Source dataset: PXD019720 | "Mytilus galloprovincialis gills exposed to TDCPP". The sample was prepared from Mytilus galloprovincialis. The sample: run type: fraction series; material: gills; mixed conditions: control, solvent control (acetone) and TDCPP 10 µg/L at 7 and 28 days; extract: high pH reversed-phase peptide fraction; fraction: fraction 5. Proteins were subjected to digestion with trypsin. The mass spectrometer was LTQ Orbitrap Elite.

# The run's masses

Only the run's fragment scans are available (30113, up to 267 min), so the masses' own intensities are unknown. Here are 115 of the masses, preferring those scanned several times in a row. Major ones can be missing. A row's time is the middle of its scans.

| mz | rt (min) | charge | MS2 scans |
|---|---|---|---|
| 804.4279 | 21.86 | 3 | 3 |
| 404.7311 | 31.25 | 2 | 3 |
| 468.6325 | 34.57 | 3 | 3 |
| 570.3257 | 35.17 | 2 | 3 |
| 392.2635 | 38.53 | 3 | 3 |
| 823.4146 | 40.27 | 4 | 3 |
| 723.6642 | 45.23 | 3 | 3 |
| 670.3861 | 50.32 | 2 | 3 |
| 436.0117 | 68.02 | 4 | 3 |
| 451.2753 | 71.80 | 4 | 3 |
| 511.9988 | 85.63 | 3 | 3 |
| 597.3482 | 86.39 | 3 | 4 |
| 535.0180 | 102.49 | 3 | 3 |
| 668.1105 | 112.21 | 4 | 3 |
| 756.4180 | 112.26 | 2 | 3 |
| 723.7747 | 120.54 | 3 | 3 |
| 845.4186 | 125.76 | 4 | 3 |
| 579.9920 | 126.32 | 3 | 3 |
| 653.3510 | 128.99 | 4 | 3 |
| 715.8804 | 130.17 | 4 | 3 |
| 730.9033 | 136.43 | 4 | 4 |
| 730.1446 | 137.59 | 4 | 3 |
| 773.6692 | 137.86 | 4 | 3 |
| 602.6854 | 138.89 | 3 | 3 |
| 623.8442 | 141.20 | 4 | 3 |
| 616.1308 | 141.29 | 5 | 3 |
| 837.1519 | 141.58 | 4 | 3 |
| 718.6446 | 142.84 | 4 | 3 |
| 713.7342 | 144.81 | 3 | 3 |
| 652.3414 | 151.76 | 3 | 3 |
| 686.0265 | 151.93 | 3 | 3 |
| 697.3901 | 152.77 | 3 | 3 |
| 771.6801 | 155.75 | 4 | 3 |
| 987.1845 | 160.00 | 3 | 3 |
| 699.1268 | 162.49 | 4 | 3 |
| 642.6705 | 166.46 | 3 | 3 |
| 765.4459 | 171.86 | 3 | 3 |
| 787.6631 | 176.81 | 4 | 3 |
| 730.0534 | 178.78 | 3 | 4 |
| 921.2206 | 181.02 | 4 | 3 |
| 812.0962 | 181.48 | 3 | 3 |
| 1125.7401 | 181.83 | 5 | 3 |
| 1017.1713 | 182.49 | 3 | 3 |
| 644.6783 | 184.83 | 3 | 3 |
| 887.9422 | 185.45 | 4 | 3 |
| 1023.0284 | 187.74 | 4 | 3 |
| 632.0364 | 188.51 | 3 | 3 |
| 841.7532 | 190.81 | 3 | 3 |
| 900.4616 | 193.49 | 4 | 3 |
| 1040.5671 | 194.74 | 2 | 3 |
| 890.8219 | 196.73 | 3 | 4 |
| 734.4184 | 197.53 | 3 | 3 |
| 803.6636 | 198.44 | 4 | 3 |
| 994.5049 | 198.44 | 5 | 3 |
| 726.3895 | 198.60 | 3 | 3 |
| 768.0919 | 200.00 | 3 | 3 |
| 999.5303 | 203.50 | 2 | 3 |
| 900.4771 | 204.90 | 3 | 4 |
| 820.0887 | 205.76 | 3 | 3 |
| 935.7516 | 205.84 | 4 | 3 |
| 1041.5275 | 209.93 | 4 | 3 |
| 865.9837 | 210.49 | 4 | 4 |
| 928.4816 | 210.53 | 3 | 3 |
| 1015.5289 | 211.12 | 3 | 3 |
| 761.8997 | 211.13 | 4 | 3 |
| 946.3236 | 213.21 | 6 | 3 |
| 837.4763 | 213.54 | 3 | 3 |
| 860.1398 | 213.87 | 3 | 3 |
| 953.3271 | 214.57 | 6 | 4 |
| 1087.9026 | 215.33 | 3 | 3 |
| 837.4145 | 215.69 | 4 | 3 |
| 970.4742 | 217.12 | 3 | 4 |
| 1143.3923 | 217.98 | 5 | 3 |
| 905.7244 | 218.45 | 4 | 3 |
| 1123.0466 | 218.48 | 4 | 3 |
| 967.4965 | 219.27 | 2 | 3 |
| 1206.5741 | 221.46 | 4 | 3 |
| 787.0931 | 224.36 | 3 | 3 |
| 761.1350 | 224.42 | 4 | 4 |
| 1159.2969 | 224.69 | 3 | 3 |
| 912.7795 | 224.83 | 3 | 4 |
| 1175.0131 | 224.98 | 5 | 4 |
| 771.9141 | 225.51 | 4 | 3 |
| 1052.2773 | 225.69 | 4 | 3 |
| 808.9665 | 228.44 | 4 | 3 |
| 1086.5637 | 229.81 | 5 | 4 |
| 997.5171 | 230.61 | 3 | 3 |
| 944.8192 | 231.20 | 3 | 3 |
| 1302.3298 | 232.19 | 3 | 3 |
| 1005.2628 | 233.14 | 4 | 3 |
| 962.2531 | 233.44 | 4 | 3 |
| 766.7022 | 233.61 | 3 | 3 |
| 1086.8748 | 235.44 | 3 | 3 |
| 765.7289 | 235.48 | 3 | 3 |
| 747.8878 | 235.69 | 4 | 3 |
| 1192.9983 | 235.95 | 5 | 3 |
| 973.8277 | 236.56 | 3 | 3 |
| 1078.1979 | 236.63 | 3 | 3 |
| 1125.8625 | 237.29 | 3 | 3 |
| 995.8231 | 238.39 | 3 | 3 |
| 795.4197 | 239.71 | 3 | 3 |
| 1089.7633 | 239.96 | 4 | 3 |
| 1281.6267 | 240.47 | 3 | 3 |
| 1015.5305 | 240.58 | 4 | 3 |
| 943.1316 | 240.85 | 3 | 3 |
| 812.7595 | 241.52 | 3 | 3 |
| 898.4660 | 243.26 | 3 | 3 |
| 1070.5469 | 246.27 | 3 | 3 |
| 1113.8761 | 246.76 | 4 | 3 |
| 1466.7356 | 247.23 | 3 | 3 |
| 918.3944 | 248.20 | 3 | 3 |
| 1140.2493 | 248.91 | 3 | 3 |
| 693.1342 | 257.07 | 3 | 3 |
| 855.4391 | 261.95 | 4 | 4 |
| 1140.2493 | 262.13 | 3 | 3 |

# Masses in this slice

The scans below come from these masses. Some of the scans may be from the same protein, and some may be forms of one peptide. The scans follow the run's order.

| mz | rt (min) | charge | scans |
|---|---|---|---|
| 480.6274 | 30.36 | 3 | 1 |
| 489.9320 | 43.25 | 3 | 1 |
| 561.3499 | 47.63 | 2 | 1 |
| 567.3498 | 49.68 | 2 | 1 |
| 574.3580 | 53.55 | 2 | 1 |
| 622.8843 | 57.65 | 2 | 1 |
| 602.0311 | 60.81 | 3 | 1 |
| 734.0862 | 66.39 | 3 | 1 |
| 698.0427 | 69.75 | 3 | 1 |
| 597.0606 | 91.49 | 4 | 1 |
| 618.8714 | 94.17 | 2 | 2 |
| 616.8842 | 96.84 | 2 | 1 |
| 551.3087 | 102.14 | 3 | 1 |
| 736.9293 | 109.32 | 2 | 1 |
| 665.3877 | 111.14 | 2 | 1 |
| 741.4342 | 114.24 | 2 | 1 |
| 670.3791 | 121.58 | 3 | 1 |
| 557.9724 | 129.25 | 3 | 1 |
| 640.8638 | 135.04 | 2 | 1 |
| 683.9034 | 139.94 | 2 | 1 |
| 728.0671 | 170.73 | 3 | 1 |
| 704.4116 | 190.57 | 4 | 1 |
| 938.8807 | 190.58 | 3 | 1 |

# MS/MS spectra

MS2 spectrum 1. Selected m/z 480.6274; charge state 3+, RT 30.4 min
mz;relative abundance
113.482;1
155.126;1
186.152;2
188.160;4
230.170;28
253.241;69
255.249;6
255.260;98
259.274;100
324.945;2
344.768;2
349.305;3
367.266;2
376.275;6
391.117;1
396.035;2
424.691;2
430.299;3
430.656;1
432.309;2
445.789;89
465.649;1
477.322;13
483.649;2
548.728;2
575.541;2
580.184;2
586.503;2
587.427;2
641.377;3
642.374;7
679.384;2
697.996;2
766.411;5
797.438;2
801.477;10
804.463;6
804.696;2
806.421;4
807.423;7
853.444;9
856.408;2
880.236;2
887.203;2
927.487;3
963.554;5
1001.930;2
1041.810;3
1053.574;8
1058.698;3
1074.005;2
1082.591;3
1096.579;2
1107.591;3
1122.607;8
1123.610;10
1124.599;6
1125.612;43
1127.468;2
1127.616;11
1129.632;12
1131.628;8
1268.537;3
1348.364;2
What it could be: {"[TMT6plex]-K[TMT6plex]SSSDTK[TMT6plex]": 0.90}
Peak annotations: 376.275 [y1], 477.322 [y2], 679.384 [y4], 766.411 [y5], 853.444 [y6], 587.427 [b1], 963.554 [b5], 230.170 [intact tag]

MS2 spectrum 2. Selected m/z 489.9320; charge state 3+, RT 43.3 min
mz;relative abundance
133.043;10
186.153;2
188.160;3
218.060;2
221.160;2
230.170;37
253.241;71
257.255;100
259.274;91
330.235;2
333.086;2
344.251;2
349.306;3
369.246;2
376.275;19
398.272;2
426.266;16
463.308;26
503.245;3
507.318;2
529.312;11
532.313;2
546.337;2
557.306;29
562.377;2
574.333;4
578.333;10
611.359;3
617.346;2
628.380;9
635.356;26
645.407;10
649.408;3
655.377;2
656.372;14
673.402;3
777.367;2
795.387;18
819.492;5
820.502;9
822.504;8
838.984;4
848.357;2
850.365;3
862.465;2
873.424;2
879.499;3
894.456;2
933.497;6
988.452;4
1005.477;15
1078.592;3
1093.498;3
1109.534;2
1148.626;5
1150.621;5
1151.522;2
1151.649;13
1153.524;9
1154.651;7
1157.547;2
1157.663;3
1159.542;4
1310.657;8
What it could be: {"[TMT6plex]-RGMVC[Carbamidomethyl]GDSK[TMT6plex]": 0.99}
Peak annotations: 376.275 [y1], 463.308 [y2], 578.333 [y3], 635.356 [y4], 795.387 [y5], 894.456 [y6], 574.333 [b3], 673.402 [b4], 1005.477 [b7], 503.245 [b7 2+], 617.346 [y4-H2O], 426.266 [b2-NH3], 557.306 [b3-NH3], 656.372 [b4-NH3], 873.424 [b6-NH3], 988.452 [b7-NH3], 546.337 [a3], 645.407 [a4], 333.086 [internal C[Carbamidomethyl]GD], 133.043 [Imm-C(cam)], 230.170 [intact tag]

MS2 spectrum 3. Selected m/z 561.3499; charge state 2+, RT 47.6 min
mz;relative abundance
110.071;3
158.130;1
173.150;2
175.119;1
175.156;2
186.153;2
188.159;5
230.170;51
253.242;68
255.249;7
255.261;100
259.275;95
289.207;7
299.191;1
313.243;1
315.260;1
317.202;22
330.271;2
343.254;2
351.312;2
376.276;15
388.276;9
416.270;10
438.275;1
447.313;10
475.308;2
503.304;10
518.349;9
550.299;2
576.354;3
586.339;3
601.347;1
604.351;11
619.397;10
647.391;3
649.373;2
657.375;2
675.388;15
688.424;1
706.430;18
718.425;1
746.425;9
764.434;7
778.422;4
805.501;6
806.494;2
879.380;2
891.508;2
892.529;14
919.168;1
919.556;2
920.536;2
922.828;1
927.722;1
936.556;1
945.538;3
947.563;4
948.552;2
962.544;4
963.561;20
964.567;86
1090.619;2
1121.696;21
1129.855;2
What it could be: {"[TMT6plex]-SVSTAAK[TMT6plex]": 0.99}
Peak annotations: 376.276 [y1], 447.313 [y2], 518.349 [y3], 619.397 [y4], 706.430 [y5], 805.501 [y6], 317.202 [b1], 416.270 [b2], 503.304 [b3], 604.351 [b4], 675.388 [b5], 746.425 [b6], 688.424 [y5-H2O], 586.339 [b4-H2O], 657.375 [b5-H2O], 289.207 [a1], 388.276 [a2], 475.308 [a3], 576.354 [a4], 647.391 [a5], 718.425 [a6], 1121.696 [precursor], 230.170 [intact tag]

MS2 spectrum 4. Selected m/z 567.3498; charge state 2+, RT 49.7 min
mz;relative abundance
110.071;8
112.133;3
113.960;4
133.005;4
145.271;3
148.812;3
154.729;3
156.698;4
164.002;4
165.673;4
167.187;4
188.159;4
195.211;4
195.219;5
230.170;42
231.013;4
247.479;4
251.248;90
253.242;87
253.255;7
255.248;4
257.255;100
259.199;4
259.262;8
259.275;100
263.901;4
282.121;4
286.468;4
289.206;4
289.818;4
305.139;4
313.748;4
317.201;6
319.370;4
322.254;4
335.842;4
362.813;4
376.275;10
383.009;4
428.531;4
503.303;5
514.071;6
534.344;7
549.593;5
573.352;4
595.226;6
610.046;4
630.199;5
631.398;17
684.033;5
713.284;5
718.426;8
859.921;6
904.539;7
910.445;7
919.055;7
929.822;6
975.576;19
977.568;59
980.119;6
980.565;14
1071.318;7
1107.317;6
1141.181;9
What it could be: {"[TMT6plex]-SVSPASK[TMT6plex]": 0.70, "another sequence or form": 0.30}
Peak annotations: 376.275 [y1], 534.344 [y3], 631.398 [y4], 718.426 [y5], 317.201 [b1], 503.303 [b3], 289.206 [a1], 230.170 [intact tag]

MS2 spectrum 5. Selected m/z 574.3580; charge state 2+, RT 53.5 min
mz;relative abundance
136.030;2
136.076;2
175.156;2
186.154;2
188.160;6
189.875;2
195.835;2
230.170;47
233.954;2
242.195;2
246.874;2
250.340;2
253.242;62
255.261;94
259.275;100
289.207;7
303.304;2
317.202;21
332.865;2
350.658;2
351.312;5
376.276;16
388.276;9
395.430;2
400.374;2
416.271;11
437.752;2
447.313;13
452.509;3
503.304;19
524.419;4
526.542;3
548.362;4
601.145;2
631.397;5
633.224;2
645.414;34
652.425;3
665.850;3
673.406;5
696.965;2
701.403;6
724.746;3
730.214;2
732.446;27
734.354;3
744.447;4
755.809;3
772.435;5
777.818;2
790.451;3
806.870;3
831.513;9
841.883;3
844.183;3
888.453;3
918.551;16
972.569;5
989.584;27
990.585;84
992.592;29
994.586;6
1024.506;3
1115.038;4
What it could be: {"[TMT6plex]-SVSPTAK[TMT6plex]": 0.99}
Peak annotations: 376.276 [y1], 447.313 [y2], 548.362 [y3], 645.414 [y4], 732.446 [y5], 831.513 [y6], 317.202 [b1], 416.271 [b2], 503.304 [b3], 701.403 [b5], 772.435 [b6], 289.207 [a1], 388.276 [a2], 673.406 [a5], 744.447 [a6], 230.170 [intact tag]

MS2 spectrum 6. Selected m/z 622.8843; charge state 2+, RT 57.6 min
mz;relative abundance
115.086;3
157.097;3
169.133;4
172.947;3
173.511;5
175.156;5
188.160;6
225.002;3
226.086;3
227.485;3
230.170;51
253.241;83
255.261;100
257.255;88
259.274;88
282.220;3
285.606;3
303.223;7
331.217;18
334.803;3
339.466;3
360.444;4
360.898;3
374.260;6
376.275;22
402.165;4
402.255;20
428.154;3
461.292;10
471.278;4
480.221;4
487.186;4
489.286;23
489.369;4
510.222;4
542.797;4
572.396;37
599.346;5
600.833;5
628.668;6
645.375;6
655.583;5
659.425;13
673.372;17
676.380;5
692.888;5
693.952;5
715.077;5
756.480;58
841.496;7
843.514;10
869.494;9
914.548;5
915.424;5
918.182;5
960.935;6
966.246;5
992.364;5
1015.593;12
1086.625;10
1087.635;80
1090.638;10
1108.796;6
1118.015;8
What it could be: {"[TMT6plex]-TASPSPVK[TMT6plex]": 0.99}
Peak annotations: 376.275 [y1], 572.396 [y3], 659.425 [y4], 756.480 [y5], 843.514 [y6], 914.548 [y7], 331.217 [b1], 402.255 [b2], 489.286 [b3], 673.372 [b5], 869.494 [b7], 471.278 [b3-H2O], 303.223 [a1], 374.260 [a2], 461.292 [a3], 645.375 [a5], 841.496 [a7], 230.170 [intact tag]

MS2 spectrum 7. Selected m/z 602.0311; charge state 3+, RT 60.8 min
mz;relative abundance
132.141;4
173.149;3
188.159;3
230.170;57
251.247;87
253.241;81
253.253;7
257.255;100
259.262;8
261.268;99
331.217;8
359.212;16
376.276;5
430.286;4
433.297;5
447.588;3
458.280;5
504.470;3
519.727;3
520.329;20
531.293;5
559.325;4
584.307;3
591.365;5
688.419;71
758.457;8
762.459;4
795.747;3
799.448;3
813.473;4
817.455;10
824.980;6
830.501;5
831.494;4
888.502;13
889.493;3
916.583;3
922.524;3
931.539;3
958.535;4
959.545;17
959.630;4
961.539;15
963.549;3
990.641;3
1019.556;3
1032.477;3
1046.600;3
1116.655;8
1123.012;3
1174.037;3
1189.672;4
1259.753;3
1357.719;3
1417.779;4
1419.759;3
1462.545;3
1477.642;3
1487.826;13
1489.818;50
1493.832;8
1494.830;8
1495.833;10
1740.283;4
What it could be: {"[TMT6plex]-EVTK[TMT6plex]AEPASGK[TMT6plex]": 0.99}
Peak annotations: 376.276 [y1], 433.297 [y2], 520.329 [y3], 591.365 [y4], 688.419 [y5], 817.455 [y6], 888.502 [y7], 359.212 [b1], 458.280 [b2], 559.325 [b3], 916.583 [b4], 1116.655 [b6], 799.448 [y6-H2O], 331.217 [a1], 430.286 [a2], 230.170 [intact tag]

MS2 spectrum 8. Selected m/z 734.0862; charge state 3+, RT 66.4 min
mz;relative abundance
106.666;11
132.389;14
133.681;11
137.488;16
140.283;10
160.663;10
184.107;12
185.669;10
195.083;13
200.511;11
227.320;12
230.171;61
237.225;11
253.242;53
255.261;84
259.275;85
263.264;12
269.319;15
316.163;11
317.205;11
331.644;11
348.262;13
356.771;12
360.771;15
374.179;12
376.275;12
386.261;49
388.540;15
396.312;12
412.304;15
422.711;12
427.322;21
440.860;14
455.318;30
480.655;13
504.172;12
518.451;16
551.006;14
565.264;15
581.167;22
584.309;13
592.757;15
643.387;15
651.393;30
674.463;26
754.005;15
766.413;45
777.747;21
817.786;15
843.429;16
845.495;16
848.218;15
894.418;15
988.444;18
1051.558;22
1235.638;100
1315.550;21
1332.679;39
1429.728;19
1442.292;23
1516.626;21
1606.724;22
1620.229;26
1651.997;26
What it could be: {"[TMT6plex]-SK[TMT6plex]PPPPSEGVDSSTK[TMT6plex]": 0.99}
Peak annotations: 376.275 [y1], 651.393 [y4], 766.413 [y5], 1051.558 [y8], 1235.638 [y10], 1332.679 [y11], 1429.728 [y12], 317.205 [b1], 674.463 [b2], 386.261 [b3 2+], 565.264 [internal PPPSEG], 230.171 [intact tag]

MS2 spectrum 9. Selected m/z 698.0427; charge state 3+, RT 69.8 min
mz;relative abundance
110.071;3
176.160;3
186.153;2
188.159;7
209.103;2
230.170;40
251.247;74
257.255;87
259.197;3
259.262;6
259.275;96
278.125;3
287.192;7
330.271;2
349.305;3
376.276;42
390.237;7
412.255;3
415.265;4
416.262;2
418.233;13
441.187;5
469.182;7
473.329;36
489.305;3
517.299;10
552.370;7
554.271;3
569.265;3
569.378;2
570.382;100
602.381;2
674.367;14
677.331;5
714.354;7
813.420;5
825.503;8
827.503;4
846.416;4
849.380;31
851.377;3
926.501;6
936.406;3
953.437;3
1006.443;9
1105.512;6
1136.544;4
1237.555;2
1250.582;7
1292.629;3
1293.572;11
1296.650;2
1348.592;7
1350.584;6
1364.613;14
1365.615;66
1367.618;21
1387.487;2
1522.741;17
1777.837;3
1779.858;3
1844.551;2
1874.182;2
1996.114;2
What it could be: {"[TMT6plex]-GMVC[Carbamidomethyl]GDSK[TMT6plex]NDPPK[TMT6plex]": 0.99}
Peak annotations: 376.276 [y1], 473.329 [y2], 570.382 [y3], 287.192 [b1], 418.233 [b2], 517.299 [b3], 677.331 [b4], 849.380 [b6], 936.406 [b7], 1522.741 [b10], 552.370 [y3-H2O], 259.197 [a1], 390.237 [a2], 489.305 [a3], 674.367 [internal DSK[TMT6plex]N], 230.170 [intact tag]

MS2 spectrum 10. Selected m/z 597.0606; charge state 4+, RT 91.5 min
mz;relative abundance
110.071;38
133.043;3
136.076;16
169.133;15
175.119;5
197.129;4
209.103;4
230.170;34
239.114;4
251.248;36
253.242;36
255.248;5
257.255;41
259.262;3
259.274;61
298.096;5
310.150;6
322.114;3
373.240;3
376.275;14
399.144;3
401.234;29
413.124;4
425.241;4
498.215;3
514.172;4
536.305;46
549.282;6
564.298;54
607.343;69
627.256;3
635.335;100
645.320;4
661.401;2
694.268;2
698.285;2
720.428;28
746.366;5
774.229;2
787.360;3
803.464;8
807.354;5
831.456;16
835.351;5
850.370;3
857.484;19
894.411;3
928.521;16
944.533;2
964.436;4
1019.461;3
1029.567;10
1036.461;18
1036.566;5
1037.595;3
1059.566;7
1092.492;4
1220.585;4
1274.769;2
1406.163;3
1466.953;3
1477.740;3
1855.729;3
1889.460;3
What it could be: {"[TMT6plex]-NGYAPVLDC[Carbamidomethyl]HTAHIAC[Carbamidomethyl]K[TMT6plex]": 0.99}
Peak annotations: 376.275 [y1], 536.305 [y2], 607.343 [y3], 720.428 [y4], 857.484 [y5], 928.521 [y6], 1029.567 [y7], 401.234 [b2], 564.298 [b3], 635.335 [b4], 831.456 [b6], 944.533 [b7], 1059.566 [b8], 373.240 [a2], 803.464 [a6], 169.133 [internal PV-CO], 197.129 [internal PV], 209.103 [internal AH], 239.114 [internal HT], 298.096 [internal C[Carbamidomethyl]H], 310.150 [internal HTA], 399.144 [internal C[Carbamidomethyl]HT], 413.124 [internal DC[Carbamidomethyl]H], 425.241 [internal PVLD], 514.172 [internal DC[Carbamidomethyl]HT], 110.071 [Imm-H], 133.043 [Imm-C(cam)], 136.076 [Imm-Y], 230.170 [intact tag]

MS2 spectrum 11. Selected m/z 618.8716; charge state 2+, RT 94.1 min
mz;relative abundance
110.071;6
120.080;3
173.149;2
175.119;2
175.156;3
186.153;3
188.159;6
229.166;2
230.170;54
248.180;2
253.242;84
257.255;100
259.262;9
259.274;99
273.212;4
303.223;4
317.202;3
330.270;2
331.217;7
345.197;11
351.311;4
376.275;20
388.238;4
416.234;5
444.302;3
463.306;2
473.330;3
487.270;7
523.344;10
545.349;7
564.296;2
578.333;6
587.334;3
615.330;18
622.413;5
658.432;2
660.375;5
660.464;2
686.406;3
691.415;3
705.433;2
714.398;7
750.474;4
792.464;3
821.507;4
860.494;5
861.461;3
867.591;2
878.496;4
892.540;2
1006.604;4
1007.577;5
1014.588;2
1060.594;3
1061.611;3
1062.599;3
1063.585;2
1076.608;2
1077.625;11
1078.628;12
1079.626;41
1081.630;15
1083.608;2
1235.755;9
What it could be: {"[TMT6plex]-DAAQVFK[TMT6plex]": 0.99}
Peak annotations: 376.275 [y1], 523.344 [y2], 622.413 [y3], 750.474 [y4], 821.507 [y5], 892.540 [y6], 345.197 [b1], 416.234 [b2], 487.270 [b3], 615.330 [b4], 714.398 [b5], 861.461 [b6], 317.202 [a1], 388.238 [a2], 587.334 [a4], 686.406 [a5], 120.080 [Imm-F], 230.170 [intact tag]

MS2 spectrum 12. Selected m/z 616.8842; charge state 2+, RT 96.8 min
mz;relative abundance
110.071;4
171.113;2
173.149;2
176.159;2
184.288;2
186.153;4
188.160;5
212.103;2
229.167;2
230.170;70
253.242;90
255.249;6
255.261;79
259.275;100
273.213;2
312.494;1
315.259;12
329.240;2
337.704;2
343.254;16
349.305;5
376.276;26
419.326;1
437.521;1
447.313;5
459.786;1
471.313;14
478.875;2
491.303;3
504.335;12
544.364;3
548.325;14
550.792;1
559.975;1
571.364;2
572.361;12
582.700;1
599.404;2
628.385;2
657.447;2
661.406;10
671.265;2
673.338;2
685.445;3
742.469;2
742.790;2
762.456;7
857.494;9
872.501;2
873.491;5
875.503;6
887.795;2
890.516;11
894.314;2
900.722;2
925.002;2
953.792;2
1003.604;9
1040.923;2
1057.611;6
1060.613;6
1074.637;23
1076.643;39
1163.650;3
What it could be: {"[TMT6plex]-LQTLGDK[TMT6plex]": 0.99}
Peak annotations: 376.276 [y1], 491.303 [y2], 548.325 [y3], 661.406 [y4], 762.456 [y5], 890.516 [y6], 343.254 [b1], 471.313 [b2], 572.361 [b3], 685.445 [b4], 742.469 [b5], 857.494 [b6], 872.501 [y6-H2O], 873.491 [y6-NH3], 315.259 [a1], 544.364 [a3], 657.447 [a4], 230.170 [intact tag]

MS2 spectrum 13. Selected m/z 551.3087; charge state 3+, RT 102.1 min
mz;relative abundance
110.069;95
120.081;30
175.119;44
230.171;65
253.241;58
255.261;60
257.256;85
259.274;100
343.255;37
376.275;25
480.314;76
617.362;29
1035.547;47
What it could be: {"[TMT6plex]-LHHGDVFTIIDR": 0.90}
Peak annotations: 175.119 [y1], 343.255 [b1], 480.314 [b2], 617.362 [b3], 1035.547 [b7], 110.069 [Imm-H], 120.081 [Imm-F], 230.171 [intact tag]

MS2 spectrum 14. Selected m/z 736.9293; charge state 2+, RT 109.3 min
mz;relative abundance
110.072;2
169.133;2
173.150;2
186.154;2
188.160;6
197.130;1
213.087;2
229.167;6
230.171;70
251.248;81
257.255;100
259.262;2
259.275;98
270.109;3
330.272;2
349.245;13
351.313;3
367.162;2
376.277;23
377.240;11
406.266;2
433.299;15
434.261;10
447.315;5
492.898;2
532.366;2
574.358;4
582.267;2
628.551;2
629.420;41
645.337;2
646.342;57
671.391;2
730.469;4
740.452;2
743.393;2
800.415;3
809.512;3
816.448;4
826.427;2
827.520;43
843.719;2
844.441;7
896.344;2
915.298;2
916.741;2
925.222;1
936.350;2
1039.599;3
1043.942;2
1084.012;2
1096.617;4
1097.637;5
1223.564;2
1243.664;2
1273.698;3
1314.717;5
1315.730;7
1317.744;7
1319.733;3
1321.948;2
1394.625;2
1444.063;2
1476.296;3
What it could be: {"[TMT6plex]-FGPDPTPVGK[TMT6plex]": 0.99}
Peak annotations: 376.277 [y1], 433.299 [y2], 532.366 [y3], 629.420 [y4], 730.469 [y5], 827.520 [y6], 1039.599 [y8], 1096.617 [y9], 377.240 [b1], 434.261 [b2], 646.342 [b4], 743.393 [b5], 844.441 [b6], 809.512 [y6-H2O], 826.427 [b6-H2O], 349.245 [a1], 406.266 [a2], 816.448 [a6], 270.109 [internal GPD], 367.162 [internal GPDP], 230.171 [intact tag]

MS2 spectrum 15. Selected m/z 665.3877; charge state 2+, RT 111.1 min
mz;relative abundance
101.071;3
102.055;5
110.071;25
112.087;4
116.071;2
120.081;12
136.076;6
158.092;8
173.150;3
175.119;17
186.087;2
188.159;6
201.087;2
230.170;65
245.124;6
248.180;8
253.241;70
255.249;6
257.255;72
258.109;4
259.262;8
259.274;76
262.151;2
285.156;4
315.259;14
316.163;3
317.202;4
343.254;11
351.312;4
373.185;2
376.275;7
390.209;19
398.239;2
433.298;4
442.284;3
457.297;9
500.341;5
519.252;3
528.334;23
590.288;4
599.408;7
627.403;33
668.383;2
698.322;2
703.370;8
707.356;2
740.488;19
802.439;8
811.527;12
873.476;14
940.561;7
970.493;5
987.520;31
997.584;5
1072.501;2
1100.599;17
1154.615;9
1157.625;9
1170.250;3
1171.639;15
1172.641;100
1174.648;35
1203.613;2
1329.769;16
What it could be: {"[TMT6plex]-LNAVLAEGASR": 0.99}
Peak annotations: 175.119 [y1], 262.151 [y2], 390.209 [y4], 519.252 [y5], 590.288 [y6], 703.370 [y7], 802.439 [y8], 873.476 [y9], 987.520 [y10], 343.254 [b1], 457.297 [b2], 528.334 [b3], 627.403 [b4], 740.488 [b5], 811.527 [b6], 940.561 [b7], 997.584 [b8], 158.092 [y1-NH3], 245.124 [y2-NH3], 316.163 [y3-NH3], 373.185 [y4-NH3], 970.493 [y10-NH3], 315.259 [a1], 500.341 [a3], 599.408 [a4], 1329.769 [precursor], 258.109 [internal AEG], 285.156 [internal NAV], 398.239 [internal NAVL], 102.055 [Imm-E], 112.087 [Imm-R-NH3], 230.170 [intact tag]

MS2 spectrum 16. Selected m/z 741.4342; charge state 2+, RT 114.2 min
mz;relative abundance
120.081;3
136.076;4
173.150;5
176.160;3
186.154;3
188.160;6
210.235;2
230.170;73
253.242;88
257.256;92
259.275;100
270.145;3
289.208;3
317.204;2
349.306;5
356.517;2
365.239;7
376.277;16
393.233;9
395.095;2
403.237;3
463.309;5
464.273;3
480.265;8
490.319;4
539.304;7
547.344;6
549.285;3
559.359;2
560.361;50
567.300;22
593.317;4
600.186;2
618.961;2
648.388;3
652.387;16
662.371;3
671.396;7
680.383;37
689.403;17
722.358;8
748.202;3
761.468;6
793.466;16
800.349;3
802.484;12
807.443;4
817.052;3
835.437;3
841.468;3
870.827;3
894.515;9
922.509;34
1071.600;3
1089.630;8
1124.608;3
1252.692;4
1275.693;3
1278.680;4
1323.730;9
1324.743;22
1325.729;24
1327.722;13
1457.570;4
What it could be: {"[TMT6plex]-YSSLIEPSK[TMT6plex]": 0.99}
Peak annotations: 376.277 [y1], 463.309 [y2], 560.361 [y3], 689.403 [y4], 802.484 [y5], 1089.630 [y8], 393.233 [b1], 480.265 [b2], 567.300 [b3], 680.383 [b4], 793.466 [b5], 922.509 [b6], 671.396 [y4-H2O], 549.285 [b3-H2O], 662.371 [b4-H2O], 365.239 [a1], 539.304 [a3], 652.387 [a4], 894.515 [a6], 136.076 [Imm-Y], 230.170 [intact tag]

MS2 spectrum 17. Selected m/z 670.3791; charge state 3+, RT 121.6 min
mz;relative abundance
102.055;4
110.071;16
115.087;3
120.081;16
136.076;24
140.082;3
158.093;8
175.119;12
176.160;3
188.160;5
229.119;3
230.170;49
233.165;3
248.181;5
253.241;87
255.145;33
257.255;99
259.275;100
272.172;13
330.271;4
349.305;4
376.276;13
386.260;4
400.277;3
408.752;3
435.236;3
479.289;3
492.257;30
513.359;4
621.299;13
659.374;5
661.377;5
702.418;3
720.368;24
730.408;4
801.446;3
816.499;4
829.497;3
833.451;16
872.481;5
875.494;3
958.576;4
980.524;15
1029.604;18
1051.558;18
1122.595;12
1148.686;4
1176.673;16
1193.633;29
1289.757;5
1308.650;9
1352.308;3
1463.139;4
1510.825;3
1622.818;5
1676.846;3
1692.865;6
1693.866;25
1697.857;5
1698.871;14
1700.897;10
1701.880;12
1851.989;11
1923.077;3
What it could be: {"[TMT6plex]-NK[TMT6plex]DAAAFIVEGYPR": 0.99}
Peak annotations: 175.119 [y1], 272.172 [y2], 435.236 [y3], 492.257 [y4], 621.299 [y5], 720.368 [y6], 833.451 [y7], 980.524 [y8], 1051.558 [y9], 1122.595 [y10], 1193.633 [y11], 1308.650 [y12], 816.499 [b3], 408.752 [b3 2+], 958.576 [b5], 1029.604 [b6], 1176.673 [b7], 1289.757 [b8], 158.093 [y1-NH3], 255.145 [y2-NH3], 1148.686 [a7], 102.055 [Imm-E], 120.081 [Imm-F], 136.076 [Imm-Y], 230.170 [intact tag]

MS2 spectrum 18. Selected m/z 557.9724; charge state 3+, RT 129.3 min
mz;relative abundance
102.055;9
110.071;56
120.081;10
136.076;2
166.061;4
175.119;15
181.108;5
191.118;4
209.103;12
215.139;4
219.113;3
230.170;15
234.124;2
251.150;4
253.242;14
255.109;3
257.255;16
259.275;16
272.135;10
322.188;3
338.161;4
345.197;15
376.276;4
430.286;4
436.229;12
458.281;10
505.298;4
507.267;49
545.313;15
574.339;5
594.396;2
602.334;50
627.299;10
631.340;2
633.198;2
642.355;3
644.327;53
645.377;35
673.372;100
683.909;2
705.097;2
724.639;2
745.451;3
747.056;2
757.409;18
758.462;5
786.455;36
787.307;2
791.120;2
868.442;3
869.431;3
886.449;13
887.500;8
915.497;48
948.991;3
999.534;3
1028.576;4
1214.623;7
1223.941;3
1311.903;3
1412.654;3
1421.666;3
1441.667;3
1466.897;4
What it could be: {"[TMT6plex]-DLSGALEIHAFNR": 0.99}
Peak annotations: 175.119 [y1], 436.229 [y3], 507.267 [y4], 644.327 [y5], 757.409 [y6], 886.449 [y7], 999.534 [y8], 1214.623 [y11], 345.197 [b1], 458.281 [b2], 545.313 [b3], 602.334 [b4], 673.372 [b5], 786.455 [b6], 915.497 [b7], 1028.576 [b8], 272.135 [y2-NH3], 627.299 [y5-NH3], 868.442 [y7-H2O], 869.431 [y7-NH3], 430.286 [a2], 574.339 [a4], 645.377 [a5], 758.462 [a6], 887.500 [a7], 181.108 [internal HA-CO], 191.118 [internal AF-CO], 209.103 [internal HA], 219.113 [internal AF], 251.150 [internal IH], 322.188 [internal IHA], 102.055 [Imm-E], 110.071 [Imm-H], 120.081 [Imm-F], 230.170 [intact tag]

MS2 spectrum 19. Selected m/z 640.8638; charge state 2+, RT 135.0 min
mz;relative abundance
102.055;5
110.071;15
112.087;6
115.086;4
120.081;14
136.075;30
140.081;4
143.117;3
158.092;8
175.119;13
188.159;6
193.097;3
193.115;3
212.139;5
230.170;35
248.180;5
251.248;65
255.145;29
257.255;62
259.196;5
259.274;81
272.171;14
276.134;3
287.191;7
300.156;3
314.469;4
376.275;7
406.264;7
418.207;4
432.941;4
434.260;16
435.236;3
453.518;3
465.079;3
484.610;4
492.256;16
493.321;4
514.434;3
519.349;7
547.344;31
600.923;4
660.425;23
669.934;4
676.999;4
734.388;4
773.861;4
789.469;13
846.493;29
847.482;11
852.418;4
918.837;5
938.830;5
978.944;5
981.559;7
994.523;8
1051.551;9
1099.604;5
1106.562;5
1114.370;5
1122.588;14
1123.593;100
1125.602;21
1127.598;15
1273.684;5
What it could be: {"[TMT6plex]-GFILEGYPR": 0.99}
Peak annotations: 175.119 [y1], 272.171 [y2], 435.236 [y3], 492.256 [y4], 734.388 [y6], 287.191 [b1], 434.260 [b2], 547.344 [b3], 660.425 [b4], 789.469 [b5], 846.493 [b6], 158.092 [y1-NH3], 255.145 [y2-NH3], 418.207 [y3-NH3], 259.196 [a1], 406.264 [a2], 519.349 [a3], 300.156 [internal LEG], 102.055 [Imm-E], 112.087 [Imm-R-NH3], 120.081 [Imm-F], 136.075 [Imm-Y], 230.170 [intact tag]

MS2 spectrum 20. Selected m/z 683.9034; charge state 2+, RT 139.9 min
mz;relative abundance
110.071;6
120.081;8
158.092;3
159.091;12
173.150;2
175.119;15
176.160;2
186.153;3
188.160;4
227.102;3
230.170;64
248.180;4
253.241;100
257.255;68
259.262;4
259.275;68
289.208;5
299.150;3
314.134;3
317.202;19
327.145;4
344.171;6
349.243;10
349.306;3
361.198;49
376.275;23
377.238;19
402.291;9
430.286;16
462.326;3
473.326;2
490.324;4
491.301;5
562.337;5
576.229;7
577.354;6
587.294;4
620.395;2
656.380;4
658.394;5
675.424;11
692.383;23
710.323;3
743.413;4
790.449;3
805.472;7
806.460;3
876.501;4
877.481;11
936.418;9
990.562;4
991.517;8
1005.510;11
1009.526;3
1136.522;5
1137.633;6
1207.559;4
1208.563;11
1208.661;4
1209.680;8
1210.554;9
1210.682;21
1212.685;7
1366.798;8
What it could be: {"[TMT6plex]-FISDLADK[TMT6plex]": 0.99}
Peak annotations: 376.275 [y1], 491.301 [y2], 562.337 [y3], 675.424 [y4], 790.449 [y5], 877.481 [y6], 990.562 [y7], 377.238 [b1], 490.324 [b2], 577.354 [b3], 692.383 [b4], 805.472 [b5], 876.501 [b6], 991.517 [b7], 658.394 [y4-NH3], 349.243 [a1], 462.326 [a2], 1366.798 [precursor], 120.081 [Imm-F], 230.170 [intact tag]
Another precursor seems to contribute: [TMT6plex]-SIPESFDWR/2 at m/z 683.35, with 175.119 [y1], 361.198 [y2], 430.286 [b2], 656.380 [b4], 710.323 [y5], 743.413 [b5], 936.418 [y7], 1005.510 [b7]

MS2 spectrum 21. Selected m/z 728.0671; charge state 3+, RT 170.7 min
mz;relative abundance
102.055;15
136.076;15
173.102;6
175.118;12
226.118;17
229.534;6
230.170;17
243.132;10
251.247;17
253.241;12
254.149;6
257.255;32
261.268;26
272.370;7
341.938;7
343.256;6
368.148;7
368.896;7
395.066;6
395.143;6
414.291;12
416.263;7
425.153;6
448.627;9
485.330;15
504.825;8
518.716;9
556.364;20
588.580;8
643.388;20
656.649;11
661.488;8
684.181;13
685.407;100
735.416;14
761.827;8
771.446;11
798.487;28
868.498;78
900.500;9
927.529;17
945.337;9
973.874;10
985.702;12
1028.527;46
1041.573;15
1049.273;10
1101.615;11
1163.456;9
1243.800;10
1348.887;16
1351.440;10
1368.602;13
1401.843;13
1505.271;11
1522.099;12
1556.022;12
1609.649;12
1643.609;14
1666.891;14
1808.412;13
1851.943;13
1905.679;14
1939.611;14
What it could be: {"[TMT6plex]-LAAAELENLC[Carbamidomethyl]PQVINAAR": 0.99}
Peak annotations: 175.118 [y1], 643.388 [y6], 771.446 [y7], 868.498 [y8], 1028.527 [y9], 343.256 [b1], 414.291 [b2], 485.330 [b3], 556.364 [b4], 685.407 [b5], 798.487 [b6], 927.529 [b7], 1041.573 [b8], 102.055 [Imm-E], 230.170 [intact tag]

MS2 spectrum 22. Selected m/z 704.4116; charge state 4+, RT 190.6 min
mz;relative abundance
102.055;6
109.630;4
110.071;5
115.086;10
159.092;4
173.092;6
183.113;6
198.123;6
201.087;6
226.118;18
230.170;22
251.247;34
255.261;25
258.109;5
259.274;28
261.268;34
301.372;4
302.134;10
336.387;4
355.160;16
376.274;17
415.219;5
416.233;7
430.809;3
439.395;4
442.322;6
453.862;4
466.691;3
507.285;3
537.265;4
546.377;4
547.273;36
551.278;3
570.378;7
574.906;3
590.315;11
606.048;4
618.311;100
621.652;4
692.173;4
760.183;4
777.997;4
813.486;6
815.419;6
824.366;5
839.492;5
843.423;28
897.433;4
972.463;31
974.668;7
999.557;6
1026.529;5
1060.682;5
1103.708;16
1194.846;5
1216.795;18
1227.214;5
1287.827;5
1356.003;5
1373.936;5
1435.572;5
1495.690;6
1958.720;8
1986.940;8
What it could be: {"[TMT6plex]-GEMAPQEVTAELLIEQIK[TMT6plex]K[TMT6plex]": 0.99}
Peak annotations: 376.274 [y1], 974.668 [y4], 1103.708 [y5], 1216.795 [y6], 416.233 [b2], 547.273 [b3], 618.311 [b4], 843.423 [b6], 972.463 [b7], 777.997 [y9-NH3 2+], 590.315 [a4], 302.134 [internal TAE], 355.160 [internal PQE], 415.219 [internal TAEL], 102.055 [Imm-E], 230.170 [intact tag]

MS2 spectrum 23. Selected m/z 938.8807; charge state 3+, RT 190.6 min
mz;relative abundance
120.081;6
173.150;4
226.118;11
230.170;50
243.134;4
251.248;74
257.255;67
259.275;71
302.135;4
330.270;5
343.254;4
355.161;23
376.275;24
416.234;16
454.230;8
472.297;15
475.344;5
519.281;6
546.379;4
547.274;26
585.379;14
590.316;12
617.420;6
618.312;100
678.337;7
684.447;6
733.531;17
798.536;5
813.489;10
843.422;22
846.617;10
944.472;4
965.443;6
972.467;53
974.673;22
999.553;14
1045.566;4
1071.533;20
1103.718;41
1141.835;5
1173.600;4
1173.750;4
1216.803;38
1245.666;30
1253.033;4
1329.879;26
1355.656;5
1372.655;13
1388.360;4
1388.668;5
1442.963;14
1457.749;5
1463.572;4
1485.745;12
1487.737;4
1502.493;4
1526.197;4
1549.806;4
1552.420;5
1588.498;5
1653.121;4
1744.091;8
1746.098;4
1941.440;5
The same neutral mass as scan 22, in a different charge state and at about the same time. The peaks in common include that scan's b3, b4, b6, b7, y1, y4, y5 and y6.
What it could be: {"[TMT6plex]-GEMAPQEVTAELLIEQIK[TMT6plex]K[TMT6plex]": 0.99}
Peak annotations: 376.275 [y1], 733.531 [y2], 846.617 [y3], 974.673 [y4], 1103.718 [y5], 1216.803 [y6], 1329.879 [y7], 1442.963 [y8], 1744.091 [y11], 416.234 [b2], 547.274 [b3], 618.312 [b4], 843.422 [b6], 972.467 [b7], 1071.533 [b8], 1372.655 [b11], 1485.745 [b12], 519.281 [a3], 590.316 [a4], 944.472 [a7], 1457.749 [a12], 226.118 [internal PQ], 243.134 [internal EL], 302.135 [internal TAE], 355.161 [internal PQE], 454.230 [internal PQEV], 230.170 [intact tag]

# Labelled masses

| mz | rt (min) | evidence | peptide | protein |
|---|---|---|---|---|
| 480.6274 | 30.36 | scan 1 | [TMT6plex]-K[TMT6plex]SSSDTK[TMT6plex] | Antigen KI-67 (A0A8B6CXX8) |
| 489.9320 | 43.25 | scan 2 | [TMT6plex]-RGMVC[Carbamidomethyl]GDSK[TMT6plex] | EF1-alpha |
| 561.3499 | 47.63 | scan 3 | [TMT6plex]-SVSTAAK[TMT6plex] | Antigen KI-67 (A0A8B6CXX8) |
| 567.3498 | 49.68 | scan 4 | [TMT6plex]-SVSPASK[TMT6plex] (uncertain) | Antigen KI-67 (A0A8B6CXX8), if the peptide is right |
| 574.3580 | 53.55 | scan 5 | [TMT6plex]-SVSPTAK[TMT6plex] | Antigen KI-67 (A0A8B6CXX8) |
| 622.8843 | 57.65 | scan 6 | [TMT6plex]-TASPSPVK[TMT6plex] | Antigen KI-67 (A0A8B6CXX8) |
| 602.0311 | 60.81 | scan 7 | [TMT6plex]-EVTK[TMT6plex]AEPASGK[TMT6plex] | EF1-alpha |
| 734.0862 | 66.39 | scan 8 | [TMT6plex]-SK[TMT6plex]PPPPSEGVDSSTK[TMT6plex] | Antigen KI-67 (A0A8B6CXX8) |
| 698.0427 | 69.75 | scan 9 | [TMT6plex]-GMVC[Carbamidomethyl]GDSK[TMT6plex]NDPPK[TMT6plex] | EF1-alpha |
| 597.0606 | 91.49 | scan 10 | [TMT6plex]-NGYAPVLDC[Carbamidomethyl]HTAHIAC[Carbamidomethyl]K[TMT6plex] | EF1-alpha |
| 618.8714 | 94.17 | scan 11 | [TMT6plex]-DAAQVFK[TMT6plex] | Spectrin beta (A0A8B6ERW8) |
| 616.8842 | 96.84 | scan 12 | [TMT6plex]-LQTLGDK[TMT6plex] | Nesprin-1 (A0A8B6GHV0) |
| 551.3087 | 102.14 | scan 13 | [TMT6plex]-LHHGDVFTIIDR | Antigen KI-67 (A0A8B6CXX8) |
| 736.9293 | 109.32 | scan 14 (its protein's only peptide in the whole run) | [TMT6plex]-FGPDPTPVGK[TMT6plex] | Protein phosphatase 1 regulatory subunit 32 (A0A8B6DUH0) (rests on one peptide) |
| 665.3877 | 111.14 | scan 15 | [TMT6plex]-LNAVLAEGASR | Nesprin-1 (A0A8B6GHV0) |
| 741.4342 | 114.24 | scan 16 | [TMT6plex]-YSSLIEPSK[TMT6plex] | Spectrin beta (A0A8B6ERW8) |
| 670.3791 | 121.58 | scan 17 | [TMT6plex]-NK[TMT6plex]DAAAFIVEGYPR | adenylate kinase (A0A8B6BEU5) |
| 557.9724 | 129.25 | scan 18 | [TMT6plex]-DLSGALEIHAFNR | Spectrin beta (A0A8B6ERW8) |
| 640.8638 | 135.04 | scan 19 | [TMT6plex]-GFILEGYPR | adenylate kinase (A0A8B6BEU5) |
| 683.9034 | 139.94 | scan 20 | [TMT6plex]-FISDLADK[TMT6plex] | Spectrin beta (A0A8B6ERW8) |
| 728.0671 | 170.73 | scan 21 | [TMT6plex]-LAAAELENLC[Carbamidomethyl]PQVINAAR | a variant or close relative of Catenin alpha-like (A0A3L5TRQ9) |
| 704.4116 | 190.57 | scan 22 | [TMT6plex]-GEMAPQEVTAELLIEQIK[TMT6plex]K[TMT6plex] | adenylate kinase (A0A8B6BEU5) |
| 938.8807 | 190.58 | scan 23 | [TMT6plex]-GEMAPQEVTAELLIEQIK[TMT6plex]K[TMT6plex] | adenylate kinase (A0A8B6BEU5) |

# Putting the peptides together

- Scans 1, 3, 5, 6, 8 and 13: 6 peptides of Antigen KI-67 (MGAL_10B066930, A0A8B6CXX8). These scans cover residues 82-93, 200-214, 248-254, 424-430, 748-754 and 1930-1937 of its 1987 residues. Scan 4 may belong here too.
- Scans 2, 7, 9 and 10: 4 peptides of Elongation factor 1-alpha (EF1-alpha, Q6BD10). These scans cover residues 322-335, 355-371 and 440-450 of its 462 residues.
- Scans 11, 16, 18 and 20: 4 peptides of Spectrin beta (MGAL_10B013997, A0A8B6ERW8). These scans cover residues 555-562, 598-610, 1087-1093 and 1114-1122 of its 1383 residues.
- Scans 12 and 15: 2 peptides of Nesprin-1 (MGAL_10B092269, A0A8B6GHV0). These scans cover residues 1415-1425 and 2009-2015 of its 2602 residues.
- Scans 17, 19, 22 and 23: 3 peptides of adenylate kinase (MGAL_10B065799, A0A8B6BEU5). These scans cover residues 271-279 and 507-539 of its 1080 residues.